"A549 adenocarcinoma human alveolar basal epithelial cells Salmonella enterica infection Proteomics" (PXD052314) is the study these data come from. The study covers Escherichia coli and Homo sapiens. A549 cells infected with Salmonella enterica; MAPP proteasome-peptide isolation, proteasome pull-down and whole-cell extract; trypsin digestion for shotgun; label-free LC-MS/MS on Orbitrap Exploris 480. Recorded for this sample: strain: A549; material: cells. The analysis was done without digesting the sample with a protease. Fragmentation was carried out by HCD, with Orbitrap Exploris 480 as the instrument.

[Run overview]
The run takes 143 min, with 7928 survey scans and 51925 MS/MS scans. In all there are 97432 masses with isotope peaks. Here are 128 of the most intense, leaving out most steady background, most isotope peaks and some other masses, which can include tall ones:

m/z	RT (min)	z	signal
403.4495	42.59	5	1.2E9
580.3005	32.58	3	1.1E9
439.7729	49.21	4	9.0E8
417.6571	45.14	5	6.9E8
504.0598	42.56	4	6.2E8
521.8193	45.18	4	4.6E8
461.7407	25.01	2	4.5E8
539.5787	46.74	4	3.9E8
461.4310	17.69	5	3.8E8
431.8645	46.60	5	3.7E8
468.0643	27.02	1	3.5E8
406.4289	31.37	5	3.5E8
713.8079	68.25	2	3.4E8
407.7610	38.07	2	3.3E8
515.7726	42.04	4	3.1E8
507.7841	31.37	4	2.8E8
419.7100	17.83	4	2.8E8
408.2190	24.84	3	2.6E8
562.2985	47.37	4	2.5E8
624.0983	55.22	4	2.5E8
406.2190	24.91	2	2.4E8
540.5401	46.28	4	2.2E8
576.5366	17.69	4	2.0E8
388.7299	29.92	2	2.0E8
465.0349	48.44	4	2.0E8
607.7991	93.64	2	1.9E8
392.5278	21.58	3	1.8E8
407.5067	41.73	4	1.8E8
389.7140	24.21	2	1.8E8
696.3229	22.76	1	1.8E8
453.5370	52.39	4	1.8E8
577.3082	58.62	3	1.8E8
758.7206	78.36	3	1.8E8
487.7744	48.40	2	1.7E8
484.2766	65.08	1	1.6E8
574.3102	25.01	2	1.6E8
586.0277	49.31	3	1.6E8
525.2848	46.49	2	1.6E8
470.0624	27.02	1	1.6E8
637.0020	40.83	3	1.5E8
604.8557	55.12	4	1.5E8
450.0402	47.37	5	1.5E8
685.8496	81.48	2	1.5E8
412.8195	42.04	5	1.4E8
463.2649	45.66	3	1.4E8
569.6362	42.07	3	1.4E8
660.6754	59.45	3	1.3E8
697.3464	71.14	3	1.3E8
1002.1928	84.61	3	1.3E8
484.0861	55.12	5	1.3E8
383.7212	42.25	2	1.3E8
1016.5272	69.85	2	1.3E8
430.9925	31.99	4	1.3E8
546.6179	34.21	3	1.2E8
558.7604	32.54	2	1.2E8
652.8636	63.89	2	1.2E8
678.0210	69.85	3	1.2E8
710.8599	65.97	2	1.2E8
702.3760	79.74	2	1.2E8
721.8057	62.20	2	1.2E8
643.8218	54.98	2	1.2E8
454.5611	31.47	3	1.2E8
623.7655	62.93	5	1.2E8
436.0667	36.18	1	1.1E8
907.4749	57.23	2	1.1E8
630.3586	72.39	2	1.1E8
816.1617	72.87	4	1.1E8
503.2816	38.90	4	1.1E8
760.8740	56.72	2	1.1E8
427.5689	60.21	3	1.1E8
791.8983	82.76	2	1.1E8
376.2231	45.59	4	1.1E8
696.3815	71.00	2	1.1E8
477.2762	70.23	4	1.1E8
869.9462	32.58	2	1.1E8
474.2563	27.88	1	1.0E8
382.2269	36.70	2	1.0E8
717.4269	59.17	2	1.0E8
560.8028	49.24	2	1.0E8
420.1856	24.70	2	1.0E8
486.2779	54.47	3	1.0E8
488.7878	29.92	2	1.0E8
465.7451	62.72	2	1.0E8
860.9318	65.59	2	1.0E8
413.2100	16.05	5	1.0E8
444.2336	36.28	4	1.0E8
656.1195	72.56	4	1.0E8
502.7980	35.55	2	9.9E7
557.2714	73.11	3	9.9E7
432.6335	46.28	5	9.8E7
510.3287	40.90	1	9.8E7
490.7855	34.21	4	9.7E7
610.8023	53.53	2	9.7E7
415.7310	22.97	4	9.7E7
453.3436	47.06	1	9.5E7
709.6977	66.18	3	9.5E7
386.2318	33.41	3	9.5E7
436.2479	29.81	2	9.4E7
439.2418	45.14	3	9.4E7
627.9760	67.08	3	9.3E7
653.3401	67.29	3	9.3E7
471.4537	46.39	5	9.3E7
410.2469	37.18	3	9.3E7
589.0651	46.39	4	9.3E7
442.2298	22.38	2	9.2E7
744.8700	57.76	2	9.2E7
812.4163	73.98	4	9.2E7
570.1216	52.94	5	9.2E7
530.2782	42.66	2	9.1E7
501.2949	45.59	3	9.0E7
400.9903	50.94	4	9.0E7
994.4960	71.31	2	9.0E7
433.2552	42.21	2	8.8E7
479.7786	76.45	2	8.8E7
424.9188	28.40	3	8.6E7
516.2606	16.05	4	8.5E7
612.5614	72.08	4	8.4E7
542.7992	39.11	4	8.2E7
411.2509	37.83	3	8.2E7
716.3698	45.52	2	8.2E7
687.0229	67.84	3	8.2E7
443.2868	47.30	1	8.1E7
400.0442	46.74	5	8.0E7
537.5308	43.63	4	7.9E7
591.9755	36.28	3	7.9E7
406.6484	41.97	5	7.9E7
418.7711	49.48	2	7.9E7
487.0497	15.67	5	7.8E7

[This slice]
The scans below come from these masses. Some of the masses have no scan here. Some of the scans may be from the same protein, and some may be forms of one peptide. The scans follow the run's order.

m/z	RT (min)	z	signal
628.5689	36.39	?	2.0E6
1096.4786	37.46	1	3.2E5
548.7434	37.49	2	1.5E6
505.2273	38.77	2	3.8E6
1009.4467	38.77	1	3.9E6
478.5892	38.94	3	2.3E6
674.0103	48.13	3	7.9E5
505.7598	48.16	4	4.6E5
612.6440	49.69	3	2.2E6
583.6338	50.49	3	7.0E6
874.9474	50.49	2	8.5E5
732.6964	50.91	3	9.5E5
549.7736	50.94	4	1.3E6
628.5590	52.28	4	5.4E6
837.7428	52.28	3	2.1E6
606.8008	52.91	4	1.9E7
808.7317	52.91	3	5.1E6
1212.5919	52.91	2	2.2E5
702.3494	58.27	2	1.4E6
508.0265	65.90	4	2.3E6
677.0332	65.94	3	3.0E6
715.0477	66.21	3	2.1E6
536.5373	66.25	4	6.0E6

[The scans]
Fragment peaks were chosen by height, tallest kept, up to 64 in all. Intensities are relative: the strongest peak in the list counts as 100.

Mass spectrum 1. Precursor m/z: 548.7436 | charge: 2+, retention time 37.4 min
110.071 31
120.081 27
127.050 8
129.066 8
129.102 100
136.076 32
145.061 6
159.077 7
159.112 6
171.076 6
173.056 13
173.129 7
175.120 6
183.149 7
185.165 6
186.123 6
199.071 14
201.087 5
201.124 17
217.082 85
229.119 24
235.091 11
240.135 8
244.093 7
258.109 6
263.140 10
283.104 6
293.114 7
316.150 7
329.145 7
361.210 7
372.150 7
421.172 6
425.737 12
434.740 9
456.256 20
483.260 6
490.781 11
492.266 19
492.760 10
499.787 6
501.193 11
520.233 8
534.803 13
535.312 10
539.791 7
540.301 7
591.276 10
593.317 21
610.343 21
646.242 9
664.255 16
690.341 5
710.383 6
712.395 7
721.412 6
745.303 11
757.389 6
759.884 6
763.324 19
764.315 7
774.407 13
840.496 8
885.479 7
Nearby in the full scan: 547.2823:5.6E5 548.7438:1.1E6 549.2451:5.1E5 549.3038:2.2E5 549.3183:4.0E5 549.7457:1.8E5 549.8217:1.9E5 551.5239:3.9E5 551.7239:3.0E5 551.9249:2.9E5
Peptide call: GDAGAEYVVES
Estimated probability: 99%
Protein: Glyceraldehyde-3-phosphate dehydrogenase (GAPDH, P04406)
Assignments: 136.076: immonium Y, 145.061: a2, 173.056: b2, 217.082: y2-H2O, 235.091: y2, 244.093: b3, 258.109: int. GAE, 283.104: b4-H2O, 316.150: y3-H2O, 329.145: int. AGAE, 372.150: b5, 421.172: int. GAEY, 501.193: b6, 646.242: b7-H2O, 664.255: b7, 763.324: b8

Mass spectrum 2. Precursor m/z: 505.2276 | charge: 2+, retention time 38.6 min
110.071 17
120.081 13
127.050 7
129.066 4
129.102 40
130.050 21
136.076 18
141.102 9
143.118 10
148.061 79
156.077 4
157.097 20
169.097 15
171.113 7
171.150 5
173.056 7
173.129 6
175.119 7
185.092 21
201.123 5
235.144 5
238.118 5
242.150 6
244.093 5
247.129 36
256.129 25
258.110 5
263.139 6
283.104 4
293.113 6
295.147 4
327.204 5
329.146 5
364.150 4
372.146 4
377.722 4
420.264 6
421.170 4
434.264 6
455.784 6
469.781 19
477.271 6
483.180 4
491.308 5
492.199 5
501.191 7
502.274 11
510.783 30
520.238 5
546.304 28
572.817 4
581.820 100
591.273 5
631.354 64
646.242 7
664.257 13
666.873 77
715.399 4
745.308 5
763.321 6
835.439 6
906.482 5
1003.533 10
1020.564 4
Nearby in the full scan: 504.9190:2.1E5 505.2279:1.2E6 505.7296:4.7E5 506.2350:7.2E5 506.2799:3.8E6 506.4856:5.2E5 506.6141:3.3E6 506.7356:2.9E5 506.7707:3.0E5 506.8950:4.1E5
Compared with scan 1, this peptide measures about 87.03 Da lighter. Shared peaks include that scan's b2, b3, b6, b7 and b8. Moved by the same mass: scan 1's y2 to 148.061 (y1 here).
Peptide call: GDAGAEYVVE
Estimated probability: 99%
Protein: Glyceraldehyde-3-phosphate dehydrogenase (GAPDH, P04406)
Assignments: 130.050: y1-H2O, 136.076: immonium Y, 148.061: y1, 173.056: b2, 244.093: b3, 247.129: y2, 258.110: int. GAE, 283.104: b4-H2O, 329.146: int. AGAE, 364.150: int. AEY, 421.170: int. GAEY, 483.180: b6-H2O, 501.191: b6, 646.242: b7-H2O, 664.257: b7, 745.308: b8-H2O, 763.321: b8

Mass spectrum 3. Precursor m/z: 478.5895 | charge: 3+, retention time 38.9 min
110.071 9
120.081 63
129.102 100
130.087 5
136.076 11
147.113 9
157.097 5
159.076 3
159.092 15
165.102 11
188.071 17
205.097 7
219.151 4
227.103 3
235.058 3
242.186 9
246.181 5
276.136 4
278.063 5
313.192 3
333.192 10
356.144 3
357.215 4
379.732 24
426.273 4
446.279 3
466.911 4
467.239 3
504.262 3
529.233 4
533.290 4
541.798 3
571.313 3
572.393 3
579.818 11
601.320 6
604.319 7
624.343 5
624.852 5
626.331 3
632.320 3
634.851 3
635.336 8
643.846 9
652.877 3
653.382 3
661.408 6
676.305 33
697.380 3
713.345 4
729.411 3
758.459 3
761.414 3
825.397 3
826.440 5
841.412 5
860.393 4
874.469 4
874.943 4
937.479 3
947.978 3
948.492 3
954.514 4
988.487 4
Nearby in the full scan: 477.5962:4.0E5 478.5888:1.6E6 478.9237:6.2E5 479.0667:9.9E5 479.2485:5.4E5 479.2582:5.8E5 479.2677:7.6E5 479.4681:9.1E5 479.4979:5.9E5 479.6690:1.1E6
Peptide call: FQERDPSKIKW
Estimated probability: 99%
Protein: Glyceraldehyde-3-phosphate dehydrogenase (GAPDH, P04406)
Assignments: 120.081: immonium F, 159.092: immonium W, 205.097: y1, 276.136: b2, 333.192: y2, 379.732: y6++, 426.273: int. PSKI, 446.279: y3, 571.313: y9-NH3++, 579.818: y9++, 634.851: y10-H2O++, 635.336: y10-NH3++, 643.846: y10++, 661.408: y5, 676.305: b5, 758.459: y6, 860.393: b7, 988.487: b8

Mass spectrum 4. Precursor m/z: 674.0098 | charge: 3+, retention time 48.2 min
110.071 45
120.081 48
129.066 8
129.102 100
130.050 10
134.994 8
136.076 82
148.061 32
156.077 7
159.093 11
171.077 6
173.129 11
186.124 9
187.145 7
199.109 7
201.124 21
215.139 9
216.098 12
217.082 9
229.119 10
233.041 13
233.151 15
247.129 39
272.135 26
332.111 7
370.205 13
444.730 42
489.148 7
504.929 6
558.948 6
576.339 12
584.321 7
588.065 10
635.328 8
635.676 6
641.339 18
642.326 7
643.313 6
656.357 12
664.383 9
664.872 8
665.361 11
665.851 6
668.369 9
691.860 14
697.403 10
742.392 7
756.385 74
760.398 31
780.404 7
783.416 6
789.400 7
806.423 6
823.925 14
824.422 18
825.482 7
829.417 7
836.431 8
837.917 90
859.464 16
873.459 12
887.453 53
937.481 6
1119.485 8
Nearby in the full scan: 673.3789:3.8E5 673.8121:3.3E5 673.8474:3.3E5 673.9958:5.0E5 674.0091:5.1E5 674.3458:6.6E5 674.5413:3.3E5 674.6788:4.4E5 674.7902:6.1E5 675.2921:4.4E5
Peptide call: RDPSKIKWGDAGAEYVVE
Estimated probability: 99%
Protein: Glyceraldehyde-3-phosphate dehydrogenase (GAPDH, P04406)
Assignments: 129.066: int. AG, 130.050: y1-H2O, 136.076: immonium Y, 148.061: y1, 159.093: immonium W, 229.119: y2-H2O, 247.129: y2, 272.135: b2, 584.321: b5, 691.860: b13++, 697.403: b6, 756.385: b14++, 837.917: b15++, 887.453: b16++

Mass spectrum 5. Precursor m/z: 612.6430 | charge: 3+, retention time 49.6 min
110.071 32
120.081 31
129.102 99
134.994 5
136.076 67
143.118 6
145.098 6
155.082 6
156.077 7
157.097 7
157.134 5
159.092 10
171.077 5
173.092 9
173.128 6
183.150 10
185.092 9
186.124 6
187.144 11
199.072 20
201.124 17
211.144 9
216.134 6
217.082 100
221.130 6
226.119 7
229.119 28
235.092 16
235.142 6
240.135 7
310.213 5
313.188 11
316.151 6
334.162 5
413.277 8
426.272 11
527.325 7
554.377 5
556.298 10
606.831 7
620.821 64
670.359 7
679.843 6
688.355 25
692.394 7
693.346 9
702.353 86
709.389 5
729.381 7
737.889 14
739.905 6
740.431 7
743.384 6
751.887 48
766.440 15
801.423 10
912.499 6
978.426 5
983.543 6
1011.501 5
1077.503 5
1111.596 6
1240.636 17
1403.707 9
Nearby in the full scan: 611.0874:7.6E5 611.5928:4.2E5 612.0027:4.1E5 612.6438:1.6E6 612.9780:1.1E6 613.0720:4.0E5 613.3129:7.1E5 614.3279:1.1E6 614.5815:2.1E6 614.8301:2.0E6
Compared with scan 1, the neutral mass is about 739.43 Da heavier. The peaks in common include scan 1's y2. Moved by the same mass: that scan's b2 to 912.499 (b8 here), b3 to 983.543 (b9 here), b5 to 1111.596 (b11 here), b6 to 1240.636 (b12 here), b7 to 1403.707 (b13 here).
Peptide call: PSKIKWGDAGAEYVVES
Estimated probability: 99%
Protein: Glyceraldehyde-3-phosphate dehydrogenase (GAPDH, P04406)
Assignments: 136.076: immonium Y, 157.097: b3++, 159.092: immonium W, 185.092: b2, 201.124: int. VE-CO, 216.134: int. SK, 217.082: y2-H2O, 229.119: int. VE, 235.092: y2, 313.188: b3, 316.151: y3-H2O, 334.162: y3, 426.272: b4, 554.377: b5, 556.298: b11++, 620.821: b12++, 693.346: b13-H2O++, 702.353: b13++, 743.384: b14-NH3++, 751.887: b14++, 801.423: b15++, 912.499: b8, 983.543: b9, 1111.596: b11, 1240.636: b12, 1403.707: b13

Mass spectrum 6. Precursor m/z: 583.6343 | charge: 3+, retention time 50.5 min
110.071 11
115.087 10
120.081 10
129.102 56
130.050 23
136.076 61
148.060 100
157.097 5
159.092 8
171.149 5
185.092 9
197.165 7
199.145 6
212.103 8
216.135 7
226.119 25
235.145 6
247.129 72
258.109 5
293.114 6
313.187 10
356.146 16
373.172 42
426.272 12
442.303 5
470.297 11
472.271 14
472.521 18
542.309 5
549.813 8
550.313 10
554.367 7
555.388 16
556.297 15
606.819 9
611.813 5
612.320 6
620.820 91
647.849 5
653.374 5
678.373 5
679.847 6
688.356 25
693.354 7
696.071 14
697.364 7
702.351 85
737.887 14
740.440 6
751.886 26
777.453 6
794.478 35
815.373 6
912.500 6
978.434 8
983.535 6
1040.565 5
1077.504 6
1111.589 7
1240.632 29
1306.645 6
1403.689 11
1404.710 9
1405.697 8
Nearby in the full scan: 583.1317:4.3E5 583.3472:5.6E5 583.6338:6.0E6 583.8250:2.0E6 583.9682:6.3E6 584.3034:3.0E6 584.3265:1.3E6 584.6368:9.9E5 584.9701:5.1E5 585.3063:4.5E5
Relative to scan 5, the neutral mass is about 87.03 Da lighter. Shared peaks include that scan's b9, b11, b11++, b12, b12++, b13, b13++ and b14++. Shifted by that mass: that scan's y2 to 148.060 (y1 here), y3 to 247.129 (y2 here).
Peptide call: PSKIKWGDAGAEYVVE
Estimated probability: 99%
Protein: Glyceraldehyde-3-phosphate dehydrogenase (GAPDH, P04406)
Assignments: 130.050: y1-H2O, 136.076: immonium Y, 148.060: y1, 157.097: b3++, 159.092: immonium W, 171.149: int. VV-CO, 185.092: b2, 199.145: int. VV, 216.135: int. SK, 247.129: y2, 258.109: int. GAE, 293.114: int. EY, 313.187: b3, 426.272: b4, 554.367: b5, 556.297: b11++, 611.813: b12-H2O++, 612.320: b12-H2O++ isotope, 620.820: b12++, 702.351: b13++, 740.440: b6, 751.886: b14++, 912.500: b8, 983.535: b9, 1111.589: b11, 1240.632: b12, 1403.689: b13

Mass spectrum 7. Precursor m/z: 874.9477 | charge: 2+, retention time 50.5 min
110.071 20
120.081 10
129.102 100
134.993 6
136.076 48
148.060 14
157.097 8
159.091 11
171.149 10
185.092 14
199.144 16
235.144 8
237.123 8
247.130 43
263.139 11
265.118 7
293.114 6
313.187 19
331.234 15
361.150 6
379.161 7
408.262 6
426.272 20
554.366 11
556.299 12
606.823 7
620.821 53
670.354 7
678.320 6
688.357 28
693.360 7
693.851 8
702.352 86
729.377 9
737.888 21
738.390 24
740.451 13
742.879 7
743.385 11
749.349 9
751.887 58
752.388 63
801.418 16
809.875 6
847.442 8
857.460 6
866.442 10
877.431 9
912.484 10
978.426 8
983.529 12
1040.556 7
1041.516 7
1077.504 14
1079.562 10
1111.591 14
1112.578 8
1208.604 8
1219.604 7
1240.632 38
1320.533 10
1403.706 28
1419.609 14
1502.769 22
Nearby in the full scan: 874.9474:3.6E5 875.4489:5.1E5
Same neutral mass as scan 6, in a different charge state and at about the same time. Shared peaks include scan 6's b11++, b12, b12++, b13, b13++, b14++, y1 and y2.
Peptide call: PSKIKWGDAGAEYVVE
Estimated probability: 99%
Protein: Glyceraldehyde-3-phosphate dehydrogenase (GAPDH, P04406)
Assignments: 136.076: immonium Y, 148.060: y1, 157.097: a2, 159.091: immonium W, 171.149: int. VV-CO, 185.092: b2, 199.144: int. VV, 235.144: int. YV-CO, 247.130: y2, 263.139: int. YV, 265.118: int. EY-CO, 293.114: int. EY, 313.187: b3, 408.262: b4-H2O, 426.272: b4, 554.366: b5, 556.299: b11++, 620.821: b12++, 702.352: b13++, 740.451: b6, 742.879: b14-H2O++, 743.385: b14-H2O++ isotope, 751.887: b14++, 752.388: b14++ isotope, 801.418: b15++, 866.442: precursor-NH3++, 912.484: b8, 983.529: b9, 1040.556: b10, 1111.591: b11, 1240.632: b12, 1403.706: b13, 1502.769: b14

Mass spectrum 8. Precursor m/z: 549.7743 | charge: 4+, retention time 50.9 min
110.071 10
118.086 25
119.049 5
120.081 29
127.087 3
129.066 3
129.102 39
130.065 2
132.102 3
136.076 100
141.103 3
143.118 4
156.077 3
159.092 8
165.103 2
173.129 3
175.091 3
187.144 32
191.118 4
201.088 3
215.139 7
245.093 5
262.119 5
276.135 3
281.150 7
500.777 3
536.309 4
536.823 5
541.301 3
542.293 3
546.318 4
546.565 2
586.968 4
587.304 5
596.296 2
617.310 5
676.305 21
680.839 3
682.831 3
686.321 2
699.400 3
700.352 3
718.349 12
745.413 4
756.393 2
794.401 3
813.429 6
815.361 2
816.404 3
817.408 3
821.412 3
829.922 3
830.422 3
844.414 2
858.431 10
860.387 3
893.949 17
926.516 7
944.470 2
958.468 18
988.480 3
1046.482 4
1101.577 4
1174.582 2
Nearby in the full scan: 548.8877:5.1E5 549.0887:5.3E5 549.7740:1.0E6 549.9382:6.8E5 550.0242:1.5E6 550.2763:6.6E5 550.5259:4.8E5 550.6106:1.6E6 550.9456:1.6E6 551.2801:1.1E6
Relative to scan 3, this peptide measures about 762.32 Da heavier. Recurring here: scan 3's b2, b5, b7 and b8.
Peptide call: FQERDPSKIKWGDAGAEYV
Estimated probability: 99%
Protein: Glyceraldehyde-3-phosphate dehydrogenase (GAPDH, P04406)
Assignments: 118.086: y1, 120.081: immonium F, 129.066: int. AG, 136.076: immonium Y, 159.092: immonium W, 201.088: int. AE, 276.135: b2, 281.150: y2, 596.296: b16+++, 676.305: b5, 794.401: b13++, 821.412: b14-NH3++, 829.922: b14++, 830.422: b14++ isotope, 858.431: b15++, 860.387: b7, 893.949: b16++, 958.468: b17++, 988.480: b8, 1101.577: b9

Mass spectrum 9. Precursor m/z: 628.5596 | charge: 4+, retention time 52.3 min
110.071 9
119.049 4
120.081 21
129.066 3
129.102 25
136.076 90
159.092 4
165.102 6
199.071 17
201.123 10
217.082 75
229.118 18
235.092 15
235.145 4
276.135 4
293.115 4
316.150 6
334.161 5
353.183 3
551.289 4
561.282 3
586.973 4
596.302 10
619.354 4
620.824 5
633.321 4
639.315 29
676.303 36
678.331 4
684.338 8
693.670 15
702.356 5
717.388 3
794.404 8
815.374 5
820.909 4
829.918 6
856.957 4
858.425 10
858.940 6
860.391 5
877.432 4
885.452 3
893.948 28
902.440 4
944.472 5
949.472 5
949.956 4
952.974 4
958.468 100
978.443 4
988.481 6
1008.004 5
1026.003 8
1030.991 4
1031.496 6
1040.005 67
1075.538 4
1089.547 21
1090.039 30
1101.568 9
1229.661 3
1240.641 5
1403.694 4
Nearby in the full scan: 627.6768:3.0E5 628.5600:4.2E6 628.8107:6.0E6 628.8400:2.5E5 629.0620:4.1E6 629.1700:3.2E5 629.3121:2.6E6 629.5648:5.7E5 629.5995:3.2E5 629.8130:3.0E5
Compared with scan 8, this peptide measures about 315.14 Da heavier. Shared peaks include scan 8's b7, b8, b9, b13++, b14++, b15++, b16++ and b17++.
Peptide call: FQERDPSKIKWGDAGAEYVVES
Estimated probability: 99%
Protein: Glyceraldehyde-3-phosphate dehydrogenase (GAPDH, P04406)
Assignments: 120.081: immonium F, 129.066: int. AG, 136.076: immonium Y, 159.092: immonium W, 201.123: int. VE-CO, 217.082: y2-H2O, 229.118: int. VE, 235.092: y2, 276.135: b2, 293.115: int. EY, 316.150: y3-H2O, 334.161: y3, 551.289: b9++, 561.282: b4, 639.315: b17+++, 676.303: b5, 693.670: b18+++, 794.404: b13++, 820.909: b14-H2O++, 829.918: b14++, 858.425: b15++, 860.391: b7, 893.948: b16++, 949.472: b17-H2O++, 949.956: b17-NH3++, 958.468: b17++, 988.481: b8, 1030.991: b18-H2O++, 1031.496: b18-NH3++, 1040.005: b18++, 1089.547: b19++, 1101.568: b9, 1229.661: b10

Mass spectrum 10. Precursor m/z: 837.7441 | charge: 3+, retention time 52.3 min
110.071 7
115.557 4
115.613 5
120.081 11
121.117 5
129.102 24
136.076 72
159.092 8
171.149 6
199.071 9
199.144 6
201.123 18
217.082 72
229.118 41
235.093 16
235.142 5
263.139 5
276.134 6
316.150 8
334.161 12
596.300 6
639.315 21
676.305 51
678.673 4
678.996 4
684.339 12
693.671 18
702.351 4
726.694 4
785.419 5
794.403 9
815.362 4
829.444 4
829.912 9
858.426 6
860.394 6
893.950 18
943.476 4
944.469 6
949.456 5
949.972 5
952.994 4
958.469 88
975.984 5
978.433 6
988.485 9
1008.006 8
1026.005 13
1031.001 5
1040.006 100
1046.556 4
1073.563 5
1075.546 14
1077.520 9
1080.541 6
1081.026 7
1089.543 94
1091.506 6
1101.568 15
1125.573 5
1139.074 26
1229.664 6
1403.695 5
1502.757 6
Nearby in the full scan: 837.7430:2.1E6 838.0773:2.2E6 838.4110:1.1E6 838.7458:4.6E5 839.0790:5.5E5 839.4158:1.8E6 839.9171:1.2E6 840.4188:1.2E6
The same neutral mass as scan 9, at another charge and at about the same time. Recurring here: that scan's b14++, b15++, b16++, b17++, b18++, b19++, y2 and y3.
Peptide call: FQERDPSKIKWGDAGAEYVVES
Estimated probability: 99%
Protein: Glyceraldehyde-3-phosphate dehydrogenase (GAPDH, P04406)
Assignments: 120.081: immonium F, 136.076: immonium Y, 159.092: immonium W, 171.149: int. VV-CO, 199.144: int. VV, 201.123: int. VE-CO, 217.082: y2-H2O, 229.118: int. VE, 235.093: y2, 263.139: int. YV, 276.134: b2, 316.150: y3-H2O, 334.161: y3, 596.300: y5, 676.305: b5, 794.403: b13++, 829.912: b14++, 858.426: b15++, 860.394: b7, 893.950: b16++, 949.456: b17-H2O++, 949.972: b17-NH3++, 958.469: b17++, 975.984: y18++, 988.485: b8, 1031.001: b18-H2O++, 1040.006: b18++, 1080.541: b19-H2O++, 1081.026: b19-NH3++, 1089.543: b19++, 1101.568: b9, 1139.074: b20++, 1229.664: b10

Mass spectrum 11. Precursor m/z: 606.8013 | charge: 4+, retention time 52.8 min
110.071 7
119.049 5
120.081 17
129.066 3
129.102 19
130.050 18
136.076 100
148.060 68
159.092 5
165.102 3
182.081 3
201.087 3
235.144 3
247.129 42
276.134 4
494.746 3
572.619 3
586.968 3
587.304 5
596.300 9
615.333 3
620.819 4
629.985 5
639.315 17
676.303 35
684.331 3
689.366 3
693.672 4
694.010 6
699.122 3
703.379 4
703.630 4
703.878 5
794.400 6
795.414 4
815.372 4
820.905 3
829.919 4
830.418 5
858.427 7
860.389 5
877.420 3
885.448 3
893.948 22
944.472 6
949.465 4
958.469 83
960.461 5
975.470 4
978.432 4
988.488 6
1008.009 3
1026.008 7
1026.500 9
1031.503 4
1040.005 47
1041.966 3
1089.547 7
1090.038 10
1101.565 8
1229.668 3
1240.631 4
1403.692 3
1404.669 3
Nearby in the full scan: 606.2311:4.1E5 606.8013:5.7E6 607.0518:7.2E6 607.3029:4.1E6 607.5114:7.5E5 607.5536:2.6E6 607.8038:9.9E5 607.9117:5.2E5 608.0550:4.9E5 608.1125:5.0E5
Relative to scan 9, the neutral mass is about 87.03 Da lighter. The peaks in common include scan 9's b13++, b14++, b15++, b16++, b17++, b17+++, b18++ and b18+++. Shifted by that mass: that scan's y2 to 148.060 (y1 here), y3 to 247.129 (y2 here).
Peptide call: FQERDPSKIKWGDAGAEYVVE
Estimated probability: 99%
Protein: Glyceraldehyde-3-phosphate dehydrogenase (GAPDH, P04406)
Assignments: 120.081: immonium F, 129.066: int. AG, 130.050: y1-H2O, 136.076: immonium Y, 148.060: y1, 159.092: immonium W, 201.087: int. AE, 247.129: y2, 276.134: b2, 494.746: b8++, 572.619: b15+++, 596.300: b16+++, 615.333: b10++, 639.315: b17+++, 676.303: b5, 693.672: b18+++, 694.010: b18+++ isotope, 794.400: b13++, 820.905: b14-H2O++, 829.919: b14++, 830.418: b14++ isotope, 858.427: b15++, 860.389: b7, 893.948: b16++, 949.465: b17-H2O++, 958.469: b17++, 988.488: b8, 1040.005: b18++, 1101.565: b9, 1229.668: b10

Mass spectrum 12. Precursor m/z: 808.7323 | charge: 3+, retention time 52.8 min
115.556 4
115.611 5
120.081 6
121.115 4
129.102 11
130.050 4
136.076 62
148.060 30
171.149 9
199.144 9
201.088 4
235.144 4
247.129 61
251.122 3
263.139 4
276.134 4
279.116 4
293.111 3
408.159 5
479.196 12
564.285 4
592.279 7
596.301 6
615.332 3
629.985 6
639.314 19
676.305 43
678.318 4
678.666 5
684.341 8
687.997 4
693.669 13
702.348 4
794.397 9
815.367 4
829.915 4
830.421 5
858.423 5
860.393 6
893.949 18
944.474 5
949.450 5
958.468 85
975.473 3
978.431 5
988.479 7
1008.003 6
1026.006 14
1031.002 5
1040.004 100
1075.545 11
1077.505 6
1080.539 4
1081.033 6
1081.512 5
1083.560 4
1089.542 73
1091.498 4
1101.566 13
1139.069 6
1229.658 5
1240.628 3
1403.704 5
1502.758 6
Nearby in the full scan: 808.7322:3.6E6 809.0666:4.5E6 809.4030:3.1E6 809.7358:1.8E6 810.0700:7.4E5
Same neutral mass as scan 11, in a different charge state and at about the same time. The peaks in common include scan 11's b13++, b14++, b15++, b16++, b17++, b18++, y1 and y2.
Peptide call: FQERDPSKIKWGDAGAEYVVE
Estimated probability: 99%
Protein: Glyceraldehyde-3-phosphate dehydrogenase (GAPDH, P04406)
Assignments: 120.081: immonium F, 130.050: y1-H2O, 136.076: immonium Y, 148.060: y1, 171.149: int. VV-CO, 199.144: int. VV, 201.088: int. AE, 235.144: int. YV-CO, 247.129: y2, 263.139: int. YV, 276.134: b2, 293.111: int. EY, 615.332: b10++, 676.305: b5, 794.397: b13++, 829.915: b14++, 830.421: b14++ isotope, 858.423: b15++, 860.393: b7, 893.949: b16++, 949.450: b17-H2O++, 958.468: b17++, 988.479: b8, 1031.002: b18-H2O++, 1040.004: b18++, 1080.539: b19-H2O++, 1081.033: b19-NH3++, 1083.560: b9-H2O, 1089.542: b19++, 1101.566: b9, 1139.069: b20++, 1229.658: b10

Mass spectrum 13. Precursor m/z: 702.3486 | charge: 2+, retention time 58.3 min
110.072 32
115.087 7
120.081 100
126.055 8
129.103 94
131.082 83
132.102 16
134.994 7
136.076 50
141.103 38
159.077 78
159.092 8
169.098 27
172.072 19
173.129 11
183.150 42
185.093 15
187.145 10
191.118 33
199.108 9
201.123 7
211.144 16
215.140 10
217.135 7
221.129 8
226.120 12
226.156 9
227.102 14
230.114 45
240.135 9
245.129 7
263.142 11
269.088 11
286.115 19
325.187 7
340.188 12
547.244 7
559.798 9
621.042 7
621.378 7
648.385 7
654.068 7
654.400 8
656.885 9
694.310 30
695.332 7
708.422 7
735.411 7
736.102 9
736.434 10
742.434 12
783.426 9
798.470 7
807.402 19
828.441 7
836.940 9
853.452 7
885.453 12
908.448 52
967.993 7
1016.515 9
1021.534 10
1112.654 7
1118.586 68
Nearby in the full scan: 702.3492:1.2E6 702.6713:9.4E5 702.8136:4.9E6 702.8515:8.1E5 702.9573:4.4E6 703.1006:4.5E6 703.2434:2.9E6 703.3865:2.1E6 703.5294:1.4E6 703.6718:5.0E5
Peptide call: NGNPITIFQERD
Estimated probability: 99%
Protein: Glyceraldehyde-3-phosphate dehydrogenase (GAPDH, P04406)
Assignments: 120.081: immonium F, 172.072: b2, 269.088: b3-NH3, 286.115: b3, 325.187: int. NPI, 547.244: y4, 559.798: y9++, 807.402: y6, 908.448: y7, 1021.534: y8, 1118.586: y9

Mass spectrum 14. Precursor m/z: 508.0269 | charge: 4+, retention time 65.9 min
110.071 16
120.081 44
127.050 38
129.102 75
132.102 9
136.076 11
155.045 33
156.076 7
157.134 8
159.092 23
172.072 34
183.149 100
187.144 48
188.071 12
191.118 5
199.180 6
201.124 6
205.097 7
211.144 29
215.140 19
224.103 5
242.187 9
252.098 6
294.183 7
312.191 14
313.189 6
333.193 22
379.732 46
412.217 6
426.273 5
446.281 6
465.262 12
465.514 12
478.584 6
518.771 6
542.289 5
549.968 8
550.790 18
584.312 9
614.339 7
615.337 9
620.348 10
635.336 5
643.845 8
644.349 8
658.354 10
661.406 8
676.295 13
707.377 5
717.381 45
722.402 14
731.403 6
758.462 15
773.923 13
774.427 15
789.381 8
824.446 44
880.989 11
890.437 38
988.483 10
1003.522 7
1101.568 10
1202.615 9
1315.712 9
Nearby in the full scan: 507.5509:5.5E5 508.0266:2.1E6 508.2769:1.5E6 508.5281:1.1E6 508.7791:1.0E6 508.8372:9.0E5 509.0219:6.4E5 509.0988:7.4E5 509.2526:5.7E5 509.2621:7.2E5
Against scan 3, this peptide measures about 595.33 Da heavier. Recurring here: that scan's y1, y2, y3, y5, y6, y6++ and y10++.
Peptide call: GNPITIFQERDPSKIKW
Estimated probability: 99%
Protein: Glyceraldehyde-3-phosphate dehydrogenase (GAPDH, P04406)
Assignments: 120.081: immonium F, 155.045: b2-NH3, 159.092: immonium W, 172.072: b2, 205.097: y1, 252.098: b3-NH3, 294.183: int. PIT-H2O, 312.191: int. PIT, 313.189: int. PSK, 333.193: y2, 379.732: y6++, 426.273: int. PSKI, 446.281: y3, 465.262: y15++++, 465.514: y15++++ isotope, 478.584: y11+++, 549.968: y13+++, 635.336: y10-NH3++, 643.845: y10++, 644.349: y10++ isotope, 661.406: y5, 717.381: y11++, 758.462: y6, 773.923: y12++, 774.427: y12++ isotope, 824.446: y13++, 880.989: y14++

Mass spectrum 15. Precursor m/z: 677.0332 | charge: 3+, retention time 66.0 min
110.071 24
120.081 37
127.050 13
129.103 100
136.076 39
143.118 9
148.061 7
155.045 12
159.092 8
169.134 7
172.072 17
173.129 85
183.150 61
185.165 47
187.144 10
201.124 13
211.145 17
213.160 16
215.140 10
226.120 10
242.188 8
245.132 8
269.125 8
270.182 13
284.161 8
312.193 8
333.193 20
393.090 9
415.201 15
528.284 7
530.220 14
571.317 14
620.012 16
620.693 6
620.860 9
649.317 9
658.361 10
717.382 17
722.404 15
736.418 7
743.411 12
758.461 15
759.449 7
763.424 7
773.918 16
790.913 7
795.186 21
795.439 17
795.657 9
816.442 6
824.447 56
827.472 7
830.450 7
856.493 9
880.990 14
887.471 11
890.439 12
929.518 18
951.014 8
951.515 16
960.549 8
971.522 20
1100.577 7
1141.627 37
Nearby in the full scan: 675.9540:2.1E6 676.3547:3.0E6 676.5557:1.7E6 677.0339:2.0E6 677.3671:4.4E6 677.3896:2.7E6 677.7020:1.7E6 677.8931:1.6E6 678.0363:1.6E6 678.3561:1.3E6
The same neutral mass as scan 14, at another charge and at about the same time. Shared peaks include scan 14's b2, y2, y6, y11++, y12++, y13++ and y14++.
Peptide call: GNPITIFQERDPSKIKW
Estimated probability: 99%
Protein: Glyceraldehyde-3-phosphate dehydrogenase (GAPDH, P04406)
Assignments: 120.081: immonium F, 155.045: b2-NH3, 159.092: immonium W, 172.072: b2, 269.125: b3, 312.193: int. PIT, 333.193: y2, 620.012: y15+++, 717.382: y11++, 743.411: b7, 758.461: y6, 773.918: y12++, 824.447: y13++, 880.990: y14++, 929.518: y15++

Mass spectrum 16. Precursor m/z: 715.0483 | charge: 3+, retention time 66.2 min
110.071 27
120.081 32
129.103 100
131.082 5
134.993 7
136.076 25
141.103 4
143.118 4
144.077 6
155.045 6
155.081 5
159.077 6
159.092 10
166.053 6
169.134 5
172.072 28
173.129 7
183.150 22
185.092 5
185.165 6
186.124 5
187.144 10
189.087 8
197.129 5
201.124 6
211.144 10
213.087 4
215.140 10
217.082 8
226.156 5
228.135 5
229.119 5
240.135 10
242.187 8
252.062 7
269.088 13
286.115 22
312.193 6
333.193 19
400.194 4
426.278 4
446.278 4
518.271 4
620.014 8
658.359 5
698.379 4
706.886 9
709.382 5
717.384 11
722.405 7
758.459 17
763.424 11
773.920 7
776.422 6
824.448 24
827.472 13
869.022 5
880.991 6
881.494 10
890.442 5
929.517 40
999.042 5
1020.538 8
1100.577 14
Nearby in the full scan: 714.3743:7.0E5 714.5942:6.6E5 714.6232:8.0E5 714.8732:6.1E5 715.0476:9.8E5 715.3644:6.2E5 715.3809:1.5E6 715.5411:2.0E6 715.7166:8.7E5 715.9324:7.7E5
Against scan 14, this peptide measures about 114.04 Da heavier. Shared peaks include that scan's y2, y3, y6, y11++, y12++, y13++ and y14++. Moved by the same mass: scan 14's b2 to 286.115 (b3 here).
Peptide call: NGNPITIFQERDPSKIKW
Estimated probability: 99%
Protein: Glyceraldehyde-3-phosphate dehydrogenase (GAPDH, P04406)
Assignments: 120.081: immonium F, 144.077: a2, 155.045: b2-NH3, 159.092: immonium W, 172.072: b2, 269.088: b3-NH3, 286.115: b3, 312.193: int. PIT, 333.193: y2, 446.278: y3, 620.014: y15+++, 717.384: y11++, 758.459: y6, 773.920: y12++, 824.448: y13++, 880.991: y14++, 881.494: y14++ isotope, 929.517: y15++

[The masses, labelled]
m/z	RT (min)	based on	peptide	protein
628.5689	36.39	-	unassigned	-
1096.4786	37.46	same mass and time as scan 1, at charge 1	GDAGAEYVVES	GAPDH
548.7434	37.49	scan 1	GDAGAEYVVES	GAPDH
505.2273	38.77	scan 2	GDAGAEYVVE	GAPDH
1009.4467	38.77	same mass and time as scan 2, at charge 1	GDAGAEYVVE	GAPDH
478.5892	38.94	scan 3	FQERDPSKIKW	GAPDH
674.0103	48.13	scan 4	RDPSKIKWGDAGAEYVVE	GAPDH
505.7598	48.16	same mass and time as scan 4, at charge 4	RDPSKIKWGDAGAEYVVE	GAPDH
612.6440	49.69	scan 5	PSKIKWGDAGAEYVVES	GAPDH
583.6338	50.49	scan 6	PSKIKWGDAGAEYVVE	GAPDH
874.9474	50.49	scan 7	PSKIKWGDAGAEYVVE	GAPDH
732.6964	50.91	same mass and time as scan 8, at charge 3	FQERDPSKIKWGDAGAEYV	GAPDH
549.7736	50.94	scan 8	FQERDPSKIKWGDAGAEYV	GAPDH
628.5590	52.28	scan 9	FQERDPSKIKWGDAGAEYVVES	GAPDH
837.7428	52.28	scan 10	FQERDPSKIKWGDAGAEYVVES	GAPDH
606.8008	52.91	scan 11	FQERDPSKIKWGDAGAEYVVE	GAPDH
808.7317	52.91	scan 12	FQERDPSKIKWGDAGAEYVVE	GAPDH
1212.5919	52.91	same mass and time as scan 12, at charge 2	FQERDPSKIKWGDAGAEYVVE	GAPDH
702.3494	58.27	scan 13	NGNPITIFQERD	GAPDH
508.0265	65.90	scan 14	GNPITIFQERDPSKIKW	GAPDH
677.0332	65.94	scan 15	GNPITIFQERDPSKIKW	GAPDH
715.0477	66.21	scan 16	NGNPITIFQERDPSKIKW	GAPDH
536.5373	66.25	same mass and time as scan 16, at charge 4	NGNPITIFQERDPSKIKW	GAPDH

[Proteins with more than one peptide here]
- Scans 1, 2, 3, 4, 5, 6, 7, 8, 9, 10, 11, 12, 13, 14, 15 and 16: 12 peptides of Glyceraldehyde-3-phosphate dehydrogenase (GAPDH, P04406). These scans cover residues 70-98 of its 335 residues.